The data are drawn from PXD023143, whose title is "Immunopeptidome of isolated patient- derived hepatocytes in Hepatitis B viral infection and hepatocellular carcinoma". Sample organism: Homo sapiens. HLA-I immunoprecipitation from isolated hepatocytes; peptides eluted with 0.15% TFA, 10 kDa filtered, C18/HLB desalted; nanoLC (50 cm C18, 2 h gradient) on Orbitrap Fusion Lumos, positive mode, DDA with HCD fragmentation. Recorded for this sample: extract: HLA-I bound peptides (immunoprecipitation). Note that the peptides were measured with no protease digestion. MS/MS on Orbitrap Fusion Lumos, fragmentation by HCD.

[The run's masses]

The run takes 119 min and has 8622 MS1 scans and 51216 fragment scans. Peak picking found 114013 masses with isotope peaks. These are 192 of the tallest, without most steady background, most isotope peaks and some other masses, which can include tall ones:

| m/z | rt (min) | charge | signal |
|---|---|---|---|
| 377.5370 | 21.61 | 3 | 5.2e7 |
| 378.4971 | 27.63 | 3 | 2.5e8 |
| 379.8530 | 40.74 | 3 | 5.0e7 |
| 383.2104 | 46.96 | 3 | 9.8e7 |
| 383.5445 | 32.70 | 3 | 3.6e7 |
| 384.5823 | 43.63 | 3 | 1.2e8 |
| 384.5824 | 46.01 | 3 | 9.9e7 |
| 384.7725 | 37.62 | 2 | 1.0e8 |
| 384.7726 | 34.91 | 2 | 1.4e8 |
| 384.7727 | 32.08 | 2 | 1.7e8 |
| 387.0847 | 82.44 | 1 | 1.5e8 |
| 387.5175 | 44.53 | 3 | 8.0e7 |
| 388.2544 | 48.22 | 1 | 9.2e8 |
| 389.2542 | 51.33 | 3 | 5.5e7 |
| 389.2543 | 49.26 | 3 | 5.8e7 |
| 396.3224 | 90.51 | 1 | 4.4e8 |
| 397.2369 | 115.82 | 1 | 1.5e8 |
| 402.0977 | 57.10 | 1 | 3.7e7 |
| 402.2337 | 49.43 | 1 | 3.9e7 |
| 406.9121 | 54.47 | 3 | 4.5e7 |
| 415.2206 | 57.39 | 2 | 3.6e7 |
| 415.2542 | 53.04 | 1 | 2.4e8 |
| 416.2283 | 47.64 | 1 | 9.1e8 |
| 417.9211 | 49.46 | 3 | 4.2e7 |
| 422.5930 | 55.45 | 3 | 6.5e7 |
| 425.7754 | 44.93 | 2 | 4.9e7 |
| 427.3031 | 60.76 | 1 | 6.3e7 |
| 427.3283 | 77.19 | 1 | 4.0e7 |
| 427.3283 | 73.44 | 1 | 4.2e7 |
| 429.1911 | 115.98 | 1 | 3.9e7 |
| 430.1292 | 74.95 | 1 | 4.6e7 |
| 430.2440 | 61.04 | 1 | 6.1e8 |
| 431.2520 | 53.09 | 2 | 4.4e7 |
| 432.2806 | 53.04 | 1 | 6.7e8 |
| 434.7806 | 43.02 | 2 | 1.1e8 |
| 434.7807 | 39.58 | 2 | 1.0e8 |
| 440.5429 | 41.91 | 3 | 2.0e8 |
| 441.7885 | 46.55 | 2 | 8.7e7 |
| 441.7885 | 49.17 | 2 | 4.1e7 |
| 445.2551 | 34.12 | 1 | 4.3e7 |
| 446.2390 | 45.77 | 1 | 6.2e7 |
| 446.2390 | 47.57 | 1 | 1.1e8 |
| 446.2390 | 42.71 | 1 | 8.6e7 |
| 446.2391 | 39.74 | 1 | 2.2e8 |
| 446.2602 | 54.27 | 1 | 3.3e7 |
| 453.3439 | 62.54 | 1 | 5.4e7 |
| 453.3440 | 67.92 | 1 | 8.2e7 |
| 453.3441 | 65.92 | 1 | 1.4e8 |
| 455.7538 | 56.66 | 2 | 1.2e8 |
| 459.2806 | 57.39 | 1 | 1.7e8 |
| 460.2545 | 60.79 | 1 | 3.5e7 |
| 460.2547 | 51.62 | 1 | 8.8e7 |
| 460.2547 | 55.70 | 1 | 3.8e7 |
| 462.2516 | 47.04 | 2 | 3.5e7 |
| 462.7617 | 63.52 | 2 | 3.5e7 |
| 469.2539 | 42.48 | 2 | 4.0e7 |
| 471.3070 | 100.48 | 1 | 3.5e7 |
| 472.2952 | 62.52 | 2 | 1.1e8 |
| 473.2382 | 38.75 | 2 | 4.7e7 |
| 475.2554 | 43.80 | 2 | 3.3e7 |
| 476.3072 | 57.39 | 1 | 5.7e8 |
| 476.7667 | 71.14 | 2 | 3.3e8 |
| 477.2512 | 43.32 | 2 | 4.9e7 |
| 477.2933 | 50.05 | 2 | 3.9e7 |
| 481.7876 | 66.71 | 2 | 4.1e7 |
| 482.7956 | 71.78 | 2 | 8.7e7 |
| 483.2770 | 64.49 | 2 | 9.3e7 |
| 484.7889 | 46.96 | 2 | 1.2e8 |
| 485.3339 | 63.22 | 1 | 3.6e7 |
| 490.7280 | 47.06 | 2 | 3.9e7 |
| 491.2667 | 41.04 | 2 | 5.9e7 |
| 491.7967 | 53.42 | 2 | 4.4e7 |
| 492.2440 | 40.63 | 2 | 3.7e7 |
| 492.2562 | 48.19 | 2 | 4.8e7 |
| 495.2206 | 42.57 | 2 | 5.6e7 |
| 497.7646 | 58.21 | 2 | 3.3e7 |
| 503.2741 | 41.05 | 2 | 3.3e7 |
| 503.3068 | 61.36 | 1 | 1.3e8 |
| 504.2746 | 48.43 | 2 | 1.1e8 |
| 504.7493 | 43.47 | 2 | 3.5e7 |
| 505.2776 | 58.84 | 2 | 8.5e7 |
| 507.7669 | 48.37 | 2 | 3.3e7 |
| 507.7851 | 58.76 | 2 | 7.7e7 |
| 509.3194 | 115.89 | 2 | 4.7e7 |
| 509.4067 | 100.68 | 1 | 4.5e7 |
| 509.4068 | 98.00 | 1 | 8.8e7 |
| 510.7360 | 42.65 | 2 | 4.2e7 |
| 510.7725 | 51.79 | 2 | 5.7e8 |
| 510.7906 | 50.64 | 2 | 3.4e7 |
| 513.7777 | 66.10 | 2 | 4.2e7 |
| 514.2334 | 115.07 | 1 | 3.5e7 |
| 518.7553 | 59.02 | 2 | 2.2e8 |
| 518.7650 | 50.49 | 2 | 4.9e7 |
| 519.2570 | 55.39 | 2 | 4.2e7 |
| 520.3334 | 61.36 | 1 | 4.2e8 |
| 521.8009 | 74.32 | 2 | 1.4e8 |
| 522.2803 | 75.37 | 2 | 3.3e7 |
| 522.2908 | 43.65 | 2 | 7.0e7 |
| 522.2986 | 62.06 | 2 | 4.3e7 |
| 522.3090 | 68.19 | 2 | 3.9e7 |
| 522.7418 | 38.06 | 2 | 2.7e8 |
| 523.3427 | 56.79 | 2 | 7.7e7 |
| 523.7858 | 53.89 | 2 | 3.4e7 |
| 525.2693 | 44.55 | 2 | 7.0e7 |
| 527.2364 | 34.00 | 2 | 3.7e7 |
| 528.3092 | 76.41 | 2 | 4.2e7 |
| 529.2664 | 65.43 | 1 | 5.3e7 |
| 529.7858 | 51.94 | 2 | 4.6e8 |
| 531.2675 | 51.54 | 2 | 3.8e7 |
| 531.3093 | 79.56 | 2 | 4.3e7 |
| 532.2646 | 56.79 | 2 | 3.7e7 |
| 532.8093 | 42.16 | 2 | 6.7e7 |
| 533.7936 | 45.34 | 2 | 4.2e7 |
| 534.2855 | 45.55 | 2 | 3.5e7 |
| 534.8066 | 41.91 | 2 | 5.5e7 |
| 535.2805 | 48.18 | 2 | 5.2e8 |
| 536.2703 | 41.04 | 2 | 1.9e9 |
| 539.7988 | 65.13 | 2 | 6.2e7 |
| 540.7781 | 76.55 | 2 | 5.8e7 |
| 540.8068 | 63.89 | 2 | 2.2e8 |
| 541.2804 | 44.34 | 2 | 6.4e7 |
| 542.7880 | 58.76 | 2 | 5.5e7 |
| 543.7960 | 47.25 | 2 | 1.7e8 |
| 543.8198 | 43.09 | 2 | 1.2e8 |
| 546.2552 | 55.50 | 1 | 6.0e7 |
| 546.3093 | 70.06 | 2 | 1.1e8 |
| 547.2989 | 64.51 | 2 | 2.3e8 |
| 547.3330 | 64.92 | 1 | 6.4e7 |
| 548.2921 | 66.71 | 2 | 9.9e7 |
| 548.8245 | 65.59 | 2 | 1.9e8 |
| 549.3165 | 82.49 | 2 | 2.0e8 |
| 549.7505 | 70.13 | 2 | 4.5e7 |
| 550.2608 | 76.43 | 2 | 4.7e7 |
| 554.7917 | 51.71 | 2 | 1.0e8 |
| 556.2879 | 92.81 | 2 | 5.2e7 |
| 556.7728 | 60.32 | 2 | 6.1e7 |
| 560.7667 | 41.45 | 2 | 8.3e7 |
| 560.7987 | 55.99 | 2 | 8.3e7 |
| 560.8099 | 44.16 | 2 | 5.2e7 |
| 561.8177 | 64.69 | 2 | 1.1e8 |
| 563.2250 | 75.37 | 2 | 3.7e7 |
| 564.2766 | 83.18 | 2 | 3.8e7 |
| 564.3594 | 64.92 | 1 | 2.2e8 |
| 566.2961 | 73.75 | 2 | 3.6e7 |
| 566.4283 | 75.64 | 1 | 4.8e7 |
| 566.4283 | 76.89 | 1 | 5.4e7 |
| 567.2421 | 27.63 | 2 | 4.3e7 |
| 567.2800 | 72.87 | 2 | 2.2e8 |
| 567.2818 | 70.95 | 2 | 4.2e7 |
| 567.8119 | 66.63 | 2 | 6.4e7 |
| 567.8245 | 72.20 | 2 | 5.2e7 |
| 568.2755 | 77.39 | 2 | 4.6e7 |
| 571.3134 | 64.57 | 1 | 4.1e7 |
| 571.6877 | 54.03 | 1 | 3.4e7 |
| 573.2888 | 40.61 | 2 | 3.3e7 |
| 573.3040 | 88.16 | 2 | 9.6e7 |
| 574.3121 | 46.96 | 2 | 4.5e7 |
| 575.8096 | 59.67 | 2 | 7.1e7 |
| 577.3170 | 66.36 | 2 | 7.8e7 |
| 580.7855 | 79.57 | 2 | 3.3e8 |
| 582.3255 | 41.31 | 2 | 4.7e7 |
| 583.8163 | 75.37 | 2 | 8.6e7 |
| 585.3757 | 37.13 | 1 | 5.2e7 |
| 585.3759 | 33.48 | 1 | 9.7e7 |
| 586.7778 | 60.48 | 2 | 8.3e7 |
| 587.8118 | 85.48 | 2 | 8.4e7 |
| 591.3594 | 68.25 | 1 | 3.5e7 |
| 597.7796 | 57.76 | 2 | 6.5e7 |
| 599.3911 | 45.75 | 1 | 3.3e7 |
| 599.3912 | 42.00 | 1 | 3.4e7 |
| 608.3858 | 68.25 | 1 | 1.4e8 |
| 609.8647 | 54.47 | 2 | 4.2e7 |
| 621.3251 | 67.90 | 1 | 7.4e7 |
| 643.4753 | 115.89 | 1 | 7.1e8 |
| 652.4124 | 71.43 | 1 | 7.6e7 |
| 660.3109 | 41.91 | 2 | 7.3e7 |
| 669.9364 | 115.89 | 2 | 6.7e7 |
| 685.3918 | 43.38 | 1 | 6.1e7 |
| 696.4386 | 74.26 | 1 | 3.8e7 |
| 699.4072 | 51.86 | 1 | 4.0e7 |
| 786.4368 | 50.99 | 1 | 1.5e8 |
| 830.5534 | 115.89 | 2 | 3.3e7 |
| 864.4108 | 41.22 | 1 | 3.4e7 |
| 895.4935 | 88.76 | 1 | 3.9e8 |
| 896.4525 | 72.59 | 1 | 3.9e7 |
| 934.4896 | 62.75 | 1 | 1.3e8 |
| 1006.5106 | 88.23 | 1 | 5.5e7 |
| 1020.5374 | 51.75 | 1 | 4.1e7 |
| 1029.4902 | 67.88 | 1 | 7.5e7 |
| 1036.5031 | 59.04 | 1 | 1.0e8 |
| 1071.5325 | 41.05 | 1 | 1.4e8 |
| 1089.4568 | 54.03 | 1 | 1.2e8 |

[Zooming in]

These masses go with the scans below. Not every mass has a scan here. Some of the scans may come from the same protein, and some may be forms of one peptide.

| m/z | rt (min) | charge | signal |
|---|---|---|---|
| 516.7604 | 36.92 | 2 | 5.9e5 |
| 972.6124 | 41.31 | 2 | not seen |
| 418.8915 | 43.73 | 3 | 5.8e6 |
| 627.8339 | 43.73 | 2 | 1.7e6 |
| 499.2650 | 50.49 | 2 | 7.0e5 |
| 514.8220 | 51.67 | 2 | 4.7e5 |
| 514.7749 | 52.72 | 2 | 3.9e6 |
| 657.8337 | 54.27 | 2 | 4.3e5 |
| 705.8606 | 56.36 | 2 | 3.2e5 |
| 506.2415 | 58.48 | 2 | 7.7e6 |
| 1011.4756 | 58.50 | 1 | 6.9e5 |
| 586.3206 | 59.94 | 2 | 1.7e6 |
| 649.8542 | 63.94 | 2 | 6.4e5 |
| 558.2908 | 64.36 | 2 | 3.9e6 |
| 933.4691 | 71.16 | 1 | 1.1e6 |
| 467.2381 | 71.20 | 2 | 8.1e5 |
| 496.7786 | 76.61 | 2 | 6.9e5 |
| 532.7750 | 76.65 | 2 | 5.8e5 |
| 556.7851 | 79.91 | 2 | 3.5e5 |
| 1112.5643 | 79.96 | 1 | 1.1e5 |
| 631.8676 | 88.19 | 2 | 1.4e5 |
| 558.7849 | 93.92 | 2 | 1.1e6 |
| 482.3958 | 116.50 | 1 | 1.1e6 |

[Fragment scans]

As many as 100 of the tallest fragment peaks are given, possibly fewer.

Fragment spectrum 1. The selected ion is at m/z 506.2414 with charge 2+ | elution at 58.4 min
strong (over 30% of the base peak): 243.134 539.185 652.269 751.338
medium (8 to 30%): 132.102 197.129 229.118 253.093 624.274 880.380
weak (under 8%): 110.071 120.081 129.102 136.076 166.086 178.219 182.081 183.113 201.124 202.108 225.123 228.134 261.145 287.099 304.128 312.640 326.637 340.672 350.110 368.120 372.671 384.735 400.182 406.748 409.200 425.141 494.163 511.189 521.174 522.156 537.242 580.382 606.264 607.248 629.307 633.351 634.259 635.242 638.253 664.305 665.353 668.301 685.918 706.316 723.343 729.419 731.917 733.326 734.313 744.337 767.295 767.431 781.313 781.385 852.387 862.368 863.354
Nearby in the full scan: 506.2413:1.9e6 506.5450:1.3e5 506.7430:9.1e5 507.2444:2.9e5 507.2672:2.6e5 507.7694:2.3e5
Fragment assignments:
b6+: 652.269
y2-H2O+: 243.134
b5+: 539.185
b7+: 751.338
a6+: 624.274
y1+: 132.102
b8+: 880.380
b2+: 253.093
VE internal: 229.118
a7+: 723.343
b7-NH3+: 734.313
y2+: 261.145
b6-H2O+: 634.259
b6-NH3+: 635.242
b3+: 368.120
VE-CO internal: 201.124
b7-H2O+: 733.326
b5-H2O+: 521.174
b5-NH3+: 522.156
b4+: 425.141
DGNI internal: 400.182
b8-NH3+: 863.354
a5+: 511.189
b6++: 326.637
imm H: 110.071
a8+: 852.387
NI internal: 228.134
b8-H2O+: 862.368
DGN internal: 287.099
b3-H2O+: 350.110
Proposed peptide: DHDGNIVEL 99%
Protein: Brefeldin A-inhibited guanine nucleotide-exchange protein 2 (ARFGEF2, Q9Y6D5)

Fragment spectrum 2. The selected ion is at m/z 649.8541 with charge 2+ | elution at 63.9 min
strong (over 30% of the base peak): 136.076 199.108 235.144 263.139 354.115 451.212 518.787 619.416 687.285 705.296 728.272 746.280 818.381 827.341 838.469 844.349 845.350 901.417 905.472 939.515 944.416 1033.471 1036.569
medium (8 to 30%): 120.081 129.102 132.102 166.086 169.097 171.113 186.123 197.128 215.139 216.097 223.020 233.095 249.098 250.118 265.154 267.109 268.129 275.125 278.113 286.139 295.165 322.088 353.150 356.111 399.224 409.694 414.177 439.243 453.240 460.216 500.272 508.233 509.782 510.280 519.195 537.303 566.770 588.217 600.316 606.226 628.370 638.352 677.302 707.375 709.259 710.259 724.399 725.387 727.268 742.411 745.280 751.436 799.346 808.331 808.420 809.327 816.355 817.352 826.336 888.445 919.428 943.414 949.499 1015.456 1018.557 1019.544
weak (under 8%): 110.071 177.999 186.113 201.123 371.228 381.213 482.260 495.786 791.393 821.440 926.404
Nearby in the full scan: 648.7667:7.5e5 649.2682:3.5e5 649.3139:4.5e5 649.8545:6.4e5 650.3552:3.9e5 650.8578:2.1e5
Fragment assignments:
y9++: 518.787
imm Y: 136.076
a2+: 235.144
y9+: 1036.569
y7+: 838.469
y8+: 939.515
b2+: 263.139
y5+: 638.352
PTSLTK internal: 628.370
y4+: 537.303
PTSLT internal: 500.272
PTS-H2O internal: 268.129
y9-NH3+: 1019.544
y1+: 132.102
y2+: 295.165
PTSL internal: 399.224
y9-H2O+: 1018.557
y6+: 751.436
y10++: 600.316
y9-H2O++ isotope: 510.280
y9-H2O++: 509.782
PTS internal: 286.139
y7-NH3+: 821.440
Proposed peptide: VYPTSLTKNYL 99%
Protein: UDP-glucuronosyltransferase 2B15 (UGT2B15, P54855)
Probably mixed in: HHDESVLTNVF/2 at m/z 649.31, with y1+ 166.086, y2+ 265.154, b2+ 275.125, b4+ 519.195, b5+ 606.226, b6+ 705.296, b7+ 818.381, b8+ 919.428, b9+ 1033.471

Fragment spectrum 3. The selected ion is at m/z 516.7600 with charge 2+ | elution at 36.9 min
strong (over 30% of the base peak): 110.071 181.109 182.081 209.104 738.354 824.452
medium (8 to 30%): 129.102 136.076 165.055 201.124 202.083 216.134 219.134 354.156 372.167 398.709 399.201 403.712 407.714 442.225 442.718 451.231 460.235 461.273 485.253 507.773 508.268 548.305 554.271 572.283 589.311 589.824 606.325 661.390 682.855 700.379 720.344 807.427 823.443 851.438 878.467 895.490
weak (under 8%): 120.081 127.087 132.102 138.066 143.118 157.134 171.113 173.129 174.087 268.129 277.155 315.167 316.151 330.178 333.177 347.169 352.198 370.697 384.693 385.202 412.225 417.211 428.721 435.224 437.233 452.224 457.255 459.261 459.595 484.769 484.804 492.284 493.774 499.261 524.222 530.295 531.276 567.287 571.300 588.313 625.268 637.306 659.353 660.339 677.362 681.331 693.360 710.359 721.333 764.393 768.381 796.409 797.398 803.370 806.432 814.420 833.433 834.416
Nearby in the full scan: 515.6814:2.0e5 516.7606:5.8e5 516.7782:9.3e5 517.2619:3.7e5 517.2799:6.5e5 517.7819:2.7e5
Fragment assignments:
b8+: 738.354
imm H: 110.071
y1+: 182.081
b9+: 851.438
imm Y: 136.076
a9+: 823.443
b8-H2O+: 720.344
a8+: 710.359
b7+: 681.331
b8-NH3+: 721.333
b9-NH3+: 834.416
b9-H2O+: 833.433
b3+: 352.198
b6+: 567.287
y2-H2O+: 277.155
Proposed peptide: ITHGGTNGIY 95%
Protein: UDP-glucuronosyltransferase 2B15 (UGT2B15, P54855) (or a close relative)

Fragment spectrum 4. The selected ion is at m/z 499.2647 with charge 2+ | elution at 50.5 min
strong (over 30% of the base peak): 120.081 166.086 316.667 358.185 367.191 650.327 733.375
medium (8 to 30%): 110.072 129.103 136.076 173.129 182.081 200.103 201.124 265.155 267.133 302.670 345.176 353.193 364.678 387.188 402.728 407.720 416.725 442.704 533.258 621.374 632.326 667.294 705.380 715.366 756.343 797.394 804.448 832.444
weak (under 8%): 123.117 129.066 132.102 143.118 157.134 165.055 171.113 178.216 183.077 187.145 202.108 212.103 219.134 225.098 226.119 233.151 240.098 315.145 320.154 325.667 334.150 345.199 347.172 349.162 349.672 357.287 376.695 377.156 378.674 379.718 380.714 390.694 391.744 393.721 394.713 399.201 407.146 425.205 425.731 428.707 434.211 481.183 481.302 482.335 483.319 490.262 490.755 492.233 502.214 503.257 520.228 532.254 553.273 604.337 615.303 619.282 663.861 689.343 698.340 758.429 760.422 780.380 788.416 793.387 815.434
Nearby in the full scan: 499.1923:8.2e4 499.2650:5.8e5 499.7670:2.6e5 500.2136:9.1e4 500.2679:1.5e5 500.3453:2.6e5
Fragment assignments:
b6-H2O++: 358.185
b6++: 367.191
b6+: 733.375
b5++: 316.667
y1+: 166.086
imm F: 120.081
b7+: 832.444
b4++: 267.133
b6-H2O+: 715.366
b4+: 533.258
a7+: 804.448
b7-H2O++: 407.720
b7++: 416.725
y5+: 621.374
imm H: 110.072
b5+: 632.326
y2+: 265.155
VT internal: 201.124
a6+: 705.380
VT-CO internal: 173.129
b3+: 377.156
y6+: 758.429
y6++: 379.718
precursor-H2O++: 490.262
a3+: 349.162
precursor-NH3++: 490.755
a2+: 212.103
b5-NH3+: 615.303
b2+: 240.098
Proposed peptide: (pyro)-QQHRVTVF 99%
Protein: Long-chain fatty acid transport protein 3 (SLC27A3, Q5K4L6)

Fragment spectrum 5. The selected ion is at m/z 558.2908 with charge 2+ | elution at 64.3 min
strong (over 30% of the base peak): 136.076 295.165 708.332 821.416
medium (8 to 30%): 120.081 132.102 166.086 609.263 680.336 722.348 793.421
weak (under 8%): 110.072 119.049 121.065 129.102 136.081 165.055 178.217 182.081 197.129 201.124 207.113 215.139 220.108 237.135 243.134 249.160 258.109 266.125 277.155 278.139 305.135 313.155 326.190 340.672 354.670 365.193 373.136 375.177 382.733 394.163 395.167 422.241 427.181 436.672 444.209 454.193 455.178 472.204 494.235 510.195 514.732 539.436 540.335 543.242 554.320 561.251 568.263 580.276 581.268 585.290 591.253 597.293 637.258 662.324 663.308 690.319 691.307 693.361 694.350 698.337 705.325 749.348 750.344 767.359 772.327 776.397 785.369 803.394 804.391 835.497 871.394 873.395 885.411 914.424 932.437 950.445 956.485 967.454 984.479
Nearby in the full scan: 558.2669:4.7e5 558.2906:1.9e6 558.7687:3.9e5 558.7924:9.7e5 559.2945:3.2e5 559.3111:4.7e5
Fragment assignments:
imm Y: 136.076
b6+: 708.332
b7+: 821.416
y2+: 295.165
b5+: 609.263
y1+: 132.102
a6+: 680.336
a7+: 793.421
b3+: 365.193
b8+: 984.479
b2+: 237.135
b6-H2O+: 690.319
b4+: 494.235
b7-NH3+: 804.391
QEDV internal: 472.204
b6-NH3+: 691.307
b5-H2O+: 591.253
HQED internal: 510.195
HQ internal: 266.125
y2-H2O+: 277.155
QED internal: 373.136
HQE internal: 395.167
a8+: 956.485
a5+: 581.268
imm H: 110.072
QE internal: 258.109
b5++: 305.135
b8-NH3+: 967.454
b6++: 354.670
Proposed peptide: VHQEDVIYL 99%
Protein: Long-chain fatty acid transport protein 3 (SLC27A3, Q5K4L6)

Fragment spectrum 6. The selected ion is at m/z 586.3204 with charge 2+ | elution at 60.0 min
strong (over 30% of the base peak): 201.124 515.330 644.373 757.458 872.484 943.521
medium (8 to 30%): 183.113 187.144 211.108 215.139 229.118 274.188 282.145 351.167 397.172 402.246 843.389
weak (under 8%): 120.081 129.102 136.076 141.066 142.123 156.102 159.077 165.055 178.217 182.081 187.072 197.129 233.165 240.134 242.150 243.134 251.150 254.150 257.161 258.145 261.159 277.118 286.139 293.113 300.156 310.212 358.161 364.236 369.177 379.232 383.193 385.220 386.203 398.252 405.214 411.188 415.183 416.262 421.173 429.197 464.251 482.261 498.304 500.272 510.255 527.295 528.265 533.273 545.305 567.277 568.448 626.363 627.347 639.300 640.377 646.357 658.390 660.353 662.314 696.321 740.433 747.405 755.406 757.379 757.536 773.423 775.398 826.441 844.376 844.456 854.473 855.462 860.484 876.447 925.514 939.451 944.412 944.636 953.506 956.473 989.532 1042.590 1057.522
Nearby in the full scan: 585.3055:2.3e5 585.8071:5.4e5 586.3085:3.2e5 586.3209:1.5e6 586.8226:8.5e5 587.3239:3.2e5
Fragment assignments:
y8+: 943.521
a2+: 201.124
y5+: 644.373
y7+: 872.484
y6+: 757.458
y4+: 515.330
b4-H2O+: 397.172
b2+: 229.118
y3+: 402.246
y2+: 274.188
b2-H2O+: 211.108
b3-H2O+: 282.145
AD internal: 187.072
LE internal: 243.134
b3+: 300.156
b5-H2O+: 510.255
y5-H2O+: 626.363
ADLE internal: 429.197
b4+: 415.183
DLE internal: 358.161
y5-NH3+: 627.347
y8-H2O+: 925.514
y4-NH3+: 498.304
VAD internal: 286.139
ELQR internal: 527.295
b6-H2O+: 639.300
LQR internal: 398.252
AD-CO internal: 159.077
y3-NH3+: 385.220
y6++: 379.232
y7-NH3+: 855.462
y7-H2O+: 854.473
a5+: 500.272
y6-NH3+: 740.433
LQ internal: 242.150
y9+: 1042.590
b5+: 528.265
y2-NH3+: 257.161
Proposed peptide: EVADLELQRV 99%
Protein: Rootletin (CROCC, Q5TZA2)
Probably mixed in: ITIFEKQEY/2 at m/z 585.81, with y1+ 182.081, b2+ 215.139, y4+ 567.277, y5+ 696.321, y6+ 843.389, b7+ 860.484, y7+ 956.473, b8+ 989.532, y8+ 1057.522

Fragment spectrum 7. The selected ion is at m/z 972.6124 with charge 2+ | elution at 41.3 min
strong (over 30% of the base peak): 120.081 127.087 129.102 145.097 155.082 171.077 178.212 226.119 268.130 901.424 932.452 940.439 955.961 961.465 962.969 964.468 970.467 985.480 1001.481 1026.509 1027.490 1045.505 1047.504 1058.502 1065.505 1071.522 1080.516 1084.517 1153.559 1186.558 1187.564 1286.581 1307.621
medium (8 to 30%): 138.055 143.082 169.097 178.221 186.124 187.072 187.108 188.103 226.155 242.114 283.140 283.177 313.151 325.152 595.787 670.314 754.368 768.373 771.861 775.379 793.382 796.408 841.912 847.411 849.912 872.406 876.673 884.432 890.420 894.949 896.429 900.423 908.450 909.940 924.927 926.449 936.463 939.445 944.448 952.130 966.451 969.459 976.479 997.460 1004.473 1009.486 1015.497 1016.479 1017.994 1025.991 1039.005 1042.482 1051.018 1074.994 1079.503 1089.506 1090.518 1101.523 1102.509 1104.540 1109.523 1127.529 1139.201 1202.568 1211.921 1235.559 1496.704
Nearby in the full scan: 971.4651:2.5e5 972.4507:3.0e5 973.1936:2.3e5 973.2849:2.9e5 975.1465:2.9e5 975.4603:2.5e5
Fragment assignments: none
Proposed peptide: not identified

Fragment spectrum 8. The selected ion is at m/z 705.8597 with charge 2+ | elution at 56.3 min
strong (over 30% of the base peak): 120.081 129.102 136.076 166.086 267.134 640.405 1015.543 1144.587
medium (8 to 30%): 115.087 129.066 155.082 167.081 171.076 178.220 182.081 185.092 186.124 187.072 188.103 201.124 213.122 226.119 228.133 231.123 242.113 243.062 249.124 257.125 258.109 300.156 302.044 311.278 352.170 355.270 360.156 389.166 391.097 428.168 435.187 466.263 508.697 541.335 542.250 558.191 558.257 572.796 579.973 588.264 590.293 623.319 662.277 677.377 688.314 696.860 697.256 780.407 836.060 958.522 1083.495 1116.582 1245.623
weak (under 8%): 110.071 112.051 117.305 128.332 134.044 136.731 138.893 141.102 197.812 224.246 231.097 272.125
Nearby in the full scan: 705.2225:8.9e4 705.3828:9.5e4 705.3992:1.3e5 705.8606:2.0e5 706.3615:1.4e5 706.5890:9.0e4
Fragment assignments:
b12+: 1144.587
y2+: 267.134
y1+: 166.086
imm F: 120.081
b11+: 1015.543
b6+: 640.405
b10+: 958.522
b5+: 541.335
b3+: 355.270
precursor-H2O++: 696.860
GE internal: 187.072
b13+: 1245.623
y2-H2O+: 249.124
b13++: 623.319
y4-H2O+: 435.187
b12++: 572.796
IGE internal: 300.156
ET internal: 231.097
Proposed peptide: KLIGEVSSGSGETF 99%
Protein: Allograft inflammatory factor 1 (AIF1, P55008)

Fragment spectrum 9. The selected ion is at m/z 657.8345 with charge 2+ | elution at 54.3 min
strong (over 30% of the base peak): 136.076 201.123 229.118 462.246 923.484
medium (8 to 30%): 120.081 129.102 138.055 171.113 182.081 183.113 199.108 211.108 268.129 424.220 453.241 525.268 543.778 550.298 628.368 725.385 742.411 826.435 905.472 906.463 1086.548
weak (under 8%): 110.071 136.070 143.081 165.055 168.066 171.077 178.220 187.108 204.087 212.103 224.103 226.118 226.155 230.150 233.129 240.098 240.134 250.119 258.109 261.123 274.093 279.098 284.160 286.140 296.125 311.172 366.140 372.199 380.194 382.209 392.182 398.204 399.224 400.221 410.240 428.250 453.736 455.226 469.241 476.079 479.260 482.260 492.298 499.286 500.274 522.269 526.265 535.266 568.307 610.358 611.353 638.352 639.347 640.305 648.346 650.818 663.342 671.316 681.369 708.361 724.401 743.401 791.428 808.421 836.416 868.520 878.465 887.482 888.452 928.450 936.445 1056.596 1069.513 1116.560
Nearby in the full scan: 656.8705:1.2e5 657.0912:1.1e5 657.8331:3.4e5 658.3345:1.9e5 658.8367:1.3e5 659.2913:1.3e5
Fragment assignments:
imm Y: 136.076
y8+: 923.484
a2+: 201.123
b2+: 229.118
y8++: 462.246
y9+: 1086.548
y6+: 725.385
y8-NH3+: 906.463
b2-H2O+: 211.108
PTSLTK internal: 628.368
y3+: 424.220
y7+: 826.435
y4+: 525.268
y9++: 543.778
PT internal: 199.108
PT-CO internal: 171.113
y8-H2O+: 905.472
PTS-H2O internal: 268.129
y8-H2O++: 453.241
y1+: 182.081
y5+: 638.352
y2-NH3+: 279.098
YP-CO internal: 233.129
TK internal: 230.150
y2+: 296.125
PTSL internal: 399.224
PTSLT internal: 500.274
y8-NH3++: 453.736
b10-NH3+: 1116.560
PTS internal: 286.140
y6-NH3+: 708.361
b3+: 392.182
y7-H2O+: 808.421
YP internal: 261.123
y9-NH3++: 535.266
y9-NH3+: 1069.513
Proposed peptide: EVYPTSLTKNY 99%
Protein: UDP-glucuronosyltransferase 2B15 (UGT2B15, P54855)

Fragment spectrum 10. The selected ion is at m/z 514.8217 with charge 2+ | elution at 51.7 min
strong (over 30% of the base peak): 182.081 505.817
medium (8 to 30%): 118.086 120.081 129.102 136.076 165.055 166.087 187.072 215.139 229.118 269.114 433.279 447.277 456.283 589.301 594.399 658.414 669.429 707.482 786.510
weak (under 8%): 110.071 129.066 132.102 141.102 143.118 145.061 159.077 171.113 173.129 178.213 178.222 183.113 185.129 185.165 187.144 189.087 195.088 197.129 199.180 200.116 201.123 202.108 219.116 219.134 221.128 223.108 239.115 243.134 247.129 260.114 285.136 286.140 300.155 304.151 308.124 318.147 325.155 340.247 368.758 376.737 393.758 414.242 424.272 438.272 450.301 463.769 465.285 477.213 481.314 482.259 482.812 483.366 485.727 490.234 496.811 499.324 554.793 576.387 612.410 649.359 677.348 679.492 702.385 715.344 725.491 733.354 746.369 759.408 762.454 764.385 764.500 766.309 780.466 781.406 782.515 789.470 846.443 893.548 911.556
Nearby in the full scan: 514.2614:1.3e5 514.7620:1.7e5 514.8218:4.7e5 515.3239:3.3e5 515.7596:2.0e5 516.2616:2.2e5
Fragment assignments:
precursor-H2O++: 505.817
b6-H2O+: 707.482
a2+: 215.139
y7+: 786.510
b8++: 456.283
y2-H2O+: 229.118
b8-H2O++: 447.277
y6+: 658.414
b5-H2O+: 594.399
y1+: 118.086
b8+: 911.556
b8-H2O+: 893.548
y8++: 450.301
y3-H2O+: 286.140
b4-H2O+: 481.314
b6+: 725.491
y3+: 304.151
b2+: 243.134
b7-H2O+: 764.500
y7++: 393.758
IGE internal: 300.155
b5+: 612.410
LKKL internal: 483.366
b4+: 499.324
y2+: 247.129
b7+: 782.515
Proposed peptide: ELKKLIGEV 99%
Protein: Allograft inflammatory factor 1 (AIF1, P55008)

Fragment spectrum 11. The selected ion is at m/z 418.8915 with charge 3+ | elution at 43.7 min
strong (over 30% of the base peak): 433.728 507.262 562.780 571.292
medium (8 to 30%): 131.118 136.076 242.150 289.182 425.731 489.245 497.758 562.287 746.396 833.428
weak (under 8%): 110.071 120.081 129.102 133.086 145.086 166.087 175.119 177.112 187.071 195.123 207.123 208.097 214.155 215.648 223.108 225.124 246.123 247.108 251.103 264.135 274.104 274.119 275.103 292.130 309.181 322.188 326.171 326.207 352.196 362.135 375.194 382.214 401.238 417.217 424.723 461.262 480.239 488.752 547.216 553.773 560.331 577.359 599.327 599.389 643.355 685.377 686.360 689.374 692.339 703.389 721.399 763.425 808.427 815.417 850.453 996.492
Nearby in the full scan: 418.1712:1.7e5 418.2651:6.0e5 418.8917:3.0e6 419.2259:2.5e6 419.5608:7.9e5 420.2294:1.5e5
Fragment assignments:
y8++: 507.262
y9++: 571.292
y9-NH3++: 562.780
y7++: 425.731
y7-NH3+: 833.428
imm Y: 136.076
y6-NH3+: 746.396
y9-H2O++: 562.287
y4++: 289.182
b2+: 242.150
y4-NH3+: 560.331
b2-NH3+: 225.124
y6++: 382.214
YS-CO internal: 223.108
imm F: 120.081
QY-CO internal: 264.135
y3-NH3+: 461.262
y7+: 850.453
y5-NH3+: 689.374
YS internal: 251.103
y2+: 322.188
y1+: 166.087
y7-NH3++: 417.217
QY internal: 292.130
SGE internal: 274.104
y4+: 577.359
y8-NH3+: 996.492
y6+: 763.425
GE internal: 187.071
a2+: 214.155
Proposed peptide: IQYSGEVRRF 99%
Protein: Catalase (CAT, P04040)

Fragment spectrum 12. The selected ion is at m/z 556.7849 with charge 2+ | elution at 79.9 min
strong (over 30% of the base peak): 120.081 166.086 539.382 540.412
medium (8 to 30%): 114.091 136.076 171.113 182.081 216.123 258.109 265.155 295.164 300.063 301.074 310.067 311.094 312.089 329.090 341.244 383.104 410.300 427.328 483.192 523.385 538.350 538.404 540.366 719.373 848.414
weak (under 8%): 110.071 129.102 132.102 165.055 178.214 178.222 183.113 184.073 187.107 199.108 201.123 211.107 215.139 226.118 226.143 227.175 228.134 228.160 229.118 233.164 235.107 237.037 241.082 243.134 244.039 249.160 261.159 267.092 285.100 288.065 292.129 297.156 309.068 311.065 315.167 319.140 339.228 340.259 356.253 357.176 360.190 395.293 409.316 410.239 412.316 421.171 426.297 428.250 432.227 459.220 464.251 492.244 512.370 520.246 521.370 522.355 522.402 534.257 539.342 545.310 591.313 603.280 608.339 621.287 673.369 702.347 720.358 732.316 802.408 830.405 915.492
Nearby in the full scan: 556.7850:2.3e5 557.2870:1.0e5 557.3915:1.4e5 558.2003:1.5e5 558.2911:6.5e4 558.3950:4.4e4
Fragment assignments:
y1+: 166.086
imm F: 120.081
imm Y: 136.076
b7+: 848.414
y2+: 265.155
b6+: 719.373
b5+: 591.313
b4+: 428.250
b4-H2O+: 410.239
b7-H2O+: 830.405
b2+: 228.134
QEV internal: 357.176
b6-NH3+: 702.347
QSLY internal: 492.244
b3+: 315.167
YQE internal: 421.171
b2-NH3+: 211.107
LYQE internal: 534.257
b3-H2O+: 297.156
Proposed peptide: VQSLYQEVF 99%
Protein: Endoplasmic reticulum membrane sensor NFE2L1 (NFE2L1, Q14494)

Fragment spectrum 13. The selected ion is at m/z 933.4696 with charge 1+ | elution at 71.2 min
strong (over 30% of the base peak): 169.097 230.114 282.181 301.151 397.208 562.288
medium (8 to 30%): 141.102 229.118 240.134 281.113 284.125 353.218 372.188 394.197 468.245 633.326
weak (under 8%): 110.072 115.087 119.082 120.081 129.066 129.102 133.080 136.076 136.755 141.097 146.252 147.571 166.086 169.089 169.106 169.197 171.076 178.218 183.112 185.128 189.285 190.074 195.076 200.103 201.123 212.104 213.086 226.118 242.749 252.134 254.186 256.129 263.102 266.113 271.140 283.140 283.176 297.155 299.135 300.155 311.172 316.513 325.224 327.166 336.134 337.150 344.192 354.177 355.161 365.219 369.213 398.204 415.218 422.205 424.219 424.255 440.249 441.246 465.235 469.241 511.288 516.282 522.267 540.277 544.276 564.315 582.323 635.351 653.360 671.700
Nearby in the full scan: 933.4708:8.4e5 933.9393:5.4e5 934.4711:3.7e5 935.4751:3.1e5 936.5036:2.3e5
Fragment assignments:
y5+: 562.288
PALD internal: 397.208
b3+: 301.151
AP internal: 169.097
PAL internal: 282.181
b2+: 230.114
b4+: 372.188
LD internal: 229.118
AP-CO internal: 141.102
y3+: 394.197
y2+: 281.113
AAP internal: 240.134
y6+: 633.326
APAL internal: 353.218
y1+: 166.086
b4-H2O+: 354.177
AAPA internal: 311.172
a4+: 344.192
ALD internal: 300.155
b6+: 540.277
b6-H2O+: 522.267
b7-H2O+: 635.351
b4-NH3+: 355.161
b7+: 653.360
y4+: 465.235
y5-H2O+: 544.276
QAA internal: 271.140
b5+: 469.241
imm F: 120.081
QA internal: 200.103
AL internal: 185.128
LD-CO internal: 201.123
a5+: 441.246
y2-H2O+: 263.102
Proposed peptide: TQAAPALDF 99%
Protein: Nicotinate-nucleotide pyrophosphorylase [carboxylating] (QPRT, Q15274)

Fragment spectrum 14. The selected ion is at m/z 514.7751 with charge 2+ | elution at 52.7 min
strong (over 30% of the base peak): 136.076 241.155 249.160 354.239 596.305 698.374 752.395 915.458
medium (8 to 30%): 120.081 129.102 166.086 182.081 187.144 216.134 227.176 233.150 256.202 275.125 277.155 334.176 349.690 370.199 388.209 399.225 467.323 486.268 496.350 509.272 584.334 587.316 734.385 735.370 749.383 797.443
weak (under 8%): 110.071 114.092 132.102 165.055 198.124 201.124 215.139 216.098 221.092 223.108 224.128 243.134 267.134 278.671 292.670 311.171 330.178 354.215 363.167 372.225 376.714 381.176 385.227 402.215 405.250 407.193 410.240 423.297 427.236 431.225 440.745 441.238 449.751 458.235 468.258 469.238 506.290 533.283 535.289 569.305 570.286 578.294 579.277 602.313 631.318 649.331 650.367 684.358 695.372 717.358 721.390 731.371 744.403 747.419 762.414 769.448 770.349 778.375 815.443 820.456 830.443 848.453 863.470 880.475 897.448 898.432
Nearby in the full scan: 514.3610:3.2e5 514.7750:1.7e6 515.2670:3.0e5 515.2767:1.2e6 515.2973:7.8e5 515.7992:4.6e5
Fragment assignments:
a2+: 249.160
y7+: 752.395
imm Y: 136.076
y8+: 915.458
y5+: 596.305
SK internal: 216.134
b2+: 277.155
y7-NH3+: 735.370
b3+: 334.176
y7-H2O+: 734.385
y1+: 166.086
imm F: 120.081
y4+: 509.272
y6+: 695.372
GVSK internal: 372.225
y8-NH3+: 898.432
SKNT internal: 431.225
y5-H2O+: 578.294
y8-H2O+: 897.448
YG internal: 221.092
y3-H2O+: 363.167
NT internal: 216.098
y2+: 267.134
y5-NH3+: 579.277
b7-H2O+: 744.403
SKN internal: 330.178
b7+: 762.414
y3+: 381.176
b8+: 863.470
y8++: 458.235
SK-H2O internal: 198.124
YGVS internal: 407.193
Proposed peptide: IYGVSKNTF 99%
Protein: UDP-glucuronosyltransferase 2B15 (UGT2B15, P54855)

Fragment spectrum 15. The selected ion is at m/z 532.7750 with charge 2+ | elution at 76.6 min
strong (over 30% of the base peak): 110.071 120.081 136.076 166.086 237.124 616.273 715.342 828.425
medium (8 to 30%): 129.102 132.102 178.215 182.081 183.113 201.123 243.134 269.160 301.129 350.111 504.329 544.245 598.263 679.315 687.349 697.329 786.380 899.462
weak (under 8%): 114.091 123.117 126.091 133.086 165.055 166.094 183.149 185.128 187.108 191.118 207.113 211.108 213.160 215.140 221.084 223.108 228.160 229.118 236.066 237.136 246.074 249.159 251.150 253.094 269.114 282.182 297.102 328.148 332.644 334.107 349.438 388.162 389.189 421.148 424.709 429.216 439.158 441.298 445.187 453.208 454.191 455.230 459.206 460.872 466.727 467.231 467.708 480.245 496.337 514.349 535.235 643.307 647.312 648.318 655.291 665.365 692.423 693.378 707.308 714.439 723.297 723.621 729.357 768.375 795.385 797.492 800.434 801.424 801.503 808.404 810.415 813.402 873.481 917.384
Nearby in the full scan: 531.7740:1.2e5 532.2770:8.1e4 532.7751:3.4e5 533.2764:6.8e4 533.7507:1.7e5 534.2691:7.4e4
Fragment assignments:
y1+: 166.086
b6+: 715.342
imm F: 120.081
y2+: 237.124
b7+: 828.425
imm Y: 136.076
imm H: 110.071
b5+: 616.273
b8+: 899.462
SL internal: 201.123
b6-H2O+: 697.329
b2+: 301.129
a6+: 687.349
SL-H2O internal: 183.113
b5-H2O+: 598.263
b7-H2O+: 810.415
HSLD internal: 453.208
a7+: 800.434
b3+: 388.162
IA internal: 185.128
LD internal: 229.118
VI internal: 213.160
Proposed peptide: YHSLDVIAF 99%
Protein: UDP-glucuronosyltransferase 2B15 (UGT2B15, P54855) (or a close relative)

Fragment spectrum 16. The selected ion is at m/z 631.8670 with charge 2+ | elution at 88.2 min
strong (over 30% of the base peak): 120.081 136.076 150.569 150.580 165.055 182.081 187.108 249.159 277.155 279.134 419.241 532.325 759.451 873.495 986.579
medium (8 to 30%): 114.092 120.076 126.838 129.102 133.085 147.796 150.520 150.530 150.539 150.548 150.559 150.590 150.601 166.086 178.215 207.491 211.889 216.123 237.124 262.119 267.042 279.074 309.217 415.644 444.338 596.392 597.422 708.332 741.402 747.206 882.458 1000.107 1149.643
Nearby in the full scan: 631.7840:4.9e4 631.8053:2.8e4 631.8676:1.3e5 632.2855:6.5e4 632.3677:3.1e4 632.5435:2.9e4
Fragment assignments:
y8+: 986.579
y7+: 873.495
imm F: 120.081
imm Y: 136.076
y3+: 419.241
a2+: 249.159
y4+: 532.325
b2+: 277.155
y6+: 759.451
y1+: 166.086
y9+: 1149.643
Proposed peptide: IYLNNIIPRF 99%
Protein: SLIT-ROBO Rho GTPase-activating protein 2 (SRGAP2, O75044) (or a close relative)

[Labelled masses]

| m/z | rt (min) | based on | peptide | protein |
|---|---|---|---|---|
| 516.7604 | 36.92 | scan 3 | ITHGGTNGIY | UGT2B15 (or a close relative) |
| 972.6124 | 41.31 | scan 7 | unknown | - |
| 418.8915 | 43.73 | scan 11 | IQYSGEVRRF | CAT |
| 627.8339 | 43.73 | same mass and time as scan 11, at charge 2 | IQYSGEVRRF | CAT |
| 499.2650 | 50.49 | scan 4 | (pyro)-QQHRVTVF | SLC27A3 |
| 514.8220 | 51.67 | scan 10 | ELKKLIGEV | AIF1 |
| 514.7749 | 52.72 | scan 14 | IYGVSKNTF | UGT2B15 |
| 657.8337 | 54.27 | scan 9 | EVYPTSLTKNY | UGT2B15 |
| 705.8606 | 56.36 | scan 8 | KLIGEVSSGSGETF | AIF1 |
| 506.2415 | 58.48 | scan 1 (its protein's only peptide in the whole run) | DHDGNIVEL | ARFGEF2 (rests on one peptide) |
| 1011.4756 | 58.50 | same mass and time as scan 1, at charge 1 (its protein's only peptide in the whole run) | DHDGNIVEL | ARFGEF2 (rests on one peptide) |
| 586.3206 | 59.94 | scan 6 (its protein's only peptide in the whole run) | EVADLELQRV | CROCC (rests on one peptide) |
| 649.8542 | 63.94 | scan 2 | VYPTSLTKNYL | UGT2B15 |
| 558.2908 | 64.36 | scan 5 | VHQEDVIYL | SLC27A3 |
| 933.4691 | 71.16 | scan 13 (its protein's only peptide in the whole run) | TQAAPALDF | QPRT (rests on one peptide) |
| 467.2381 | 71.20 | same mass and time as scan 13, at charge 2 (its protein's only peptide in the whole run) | TQAAPALDF | QPRT (rests on one peptide) |
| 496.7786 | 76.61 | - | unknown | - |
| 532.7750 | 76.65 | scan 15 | YHSLDVIAF | UGT2B15 (or a close relative) |
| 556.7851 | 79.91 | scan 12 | VQSLYQEVF | NFE2L1 |
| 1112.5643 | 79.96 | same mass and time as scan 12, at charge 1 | VQSLYQEVF | NFE2L1 |
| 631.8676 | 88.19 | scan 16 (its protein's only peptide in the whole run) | IYLNNIIPRF | SRGAP2 (or a close relative) (rests on one peptide) |
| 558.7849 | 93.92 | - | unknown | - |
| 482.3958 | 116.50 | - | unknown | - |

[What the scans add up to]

- Scans 2, 3, 9, 14 and 15: 5 peptides of UDP-glucuronosyltransferase 2B15 (UGT2B15, P54855). These scans cover residues 75-86, 98-106, 373-382 and 489-497 of its 530 residues. 2 of the peptides could also come from a close relative.
- Scans 4 and 5: 2 peptides of Long-chain fatty acid transport protein 3 (SLC27A3, Q5K4L6). These scans cover residues 317-325 and 365-372 of its 683 residues.
- Scans 8 and 10: 2 peptides of Allograft inflammatory factor 1 (AIF1, P55008). These scans cover residues 85-101 of its 147 residues.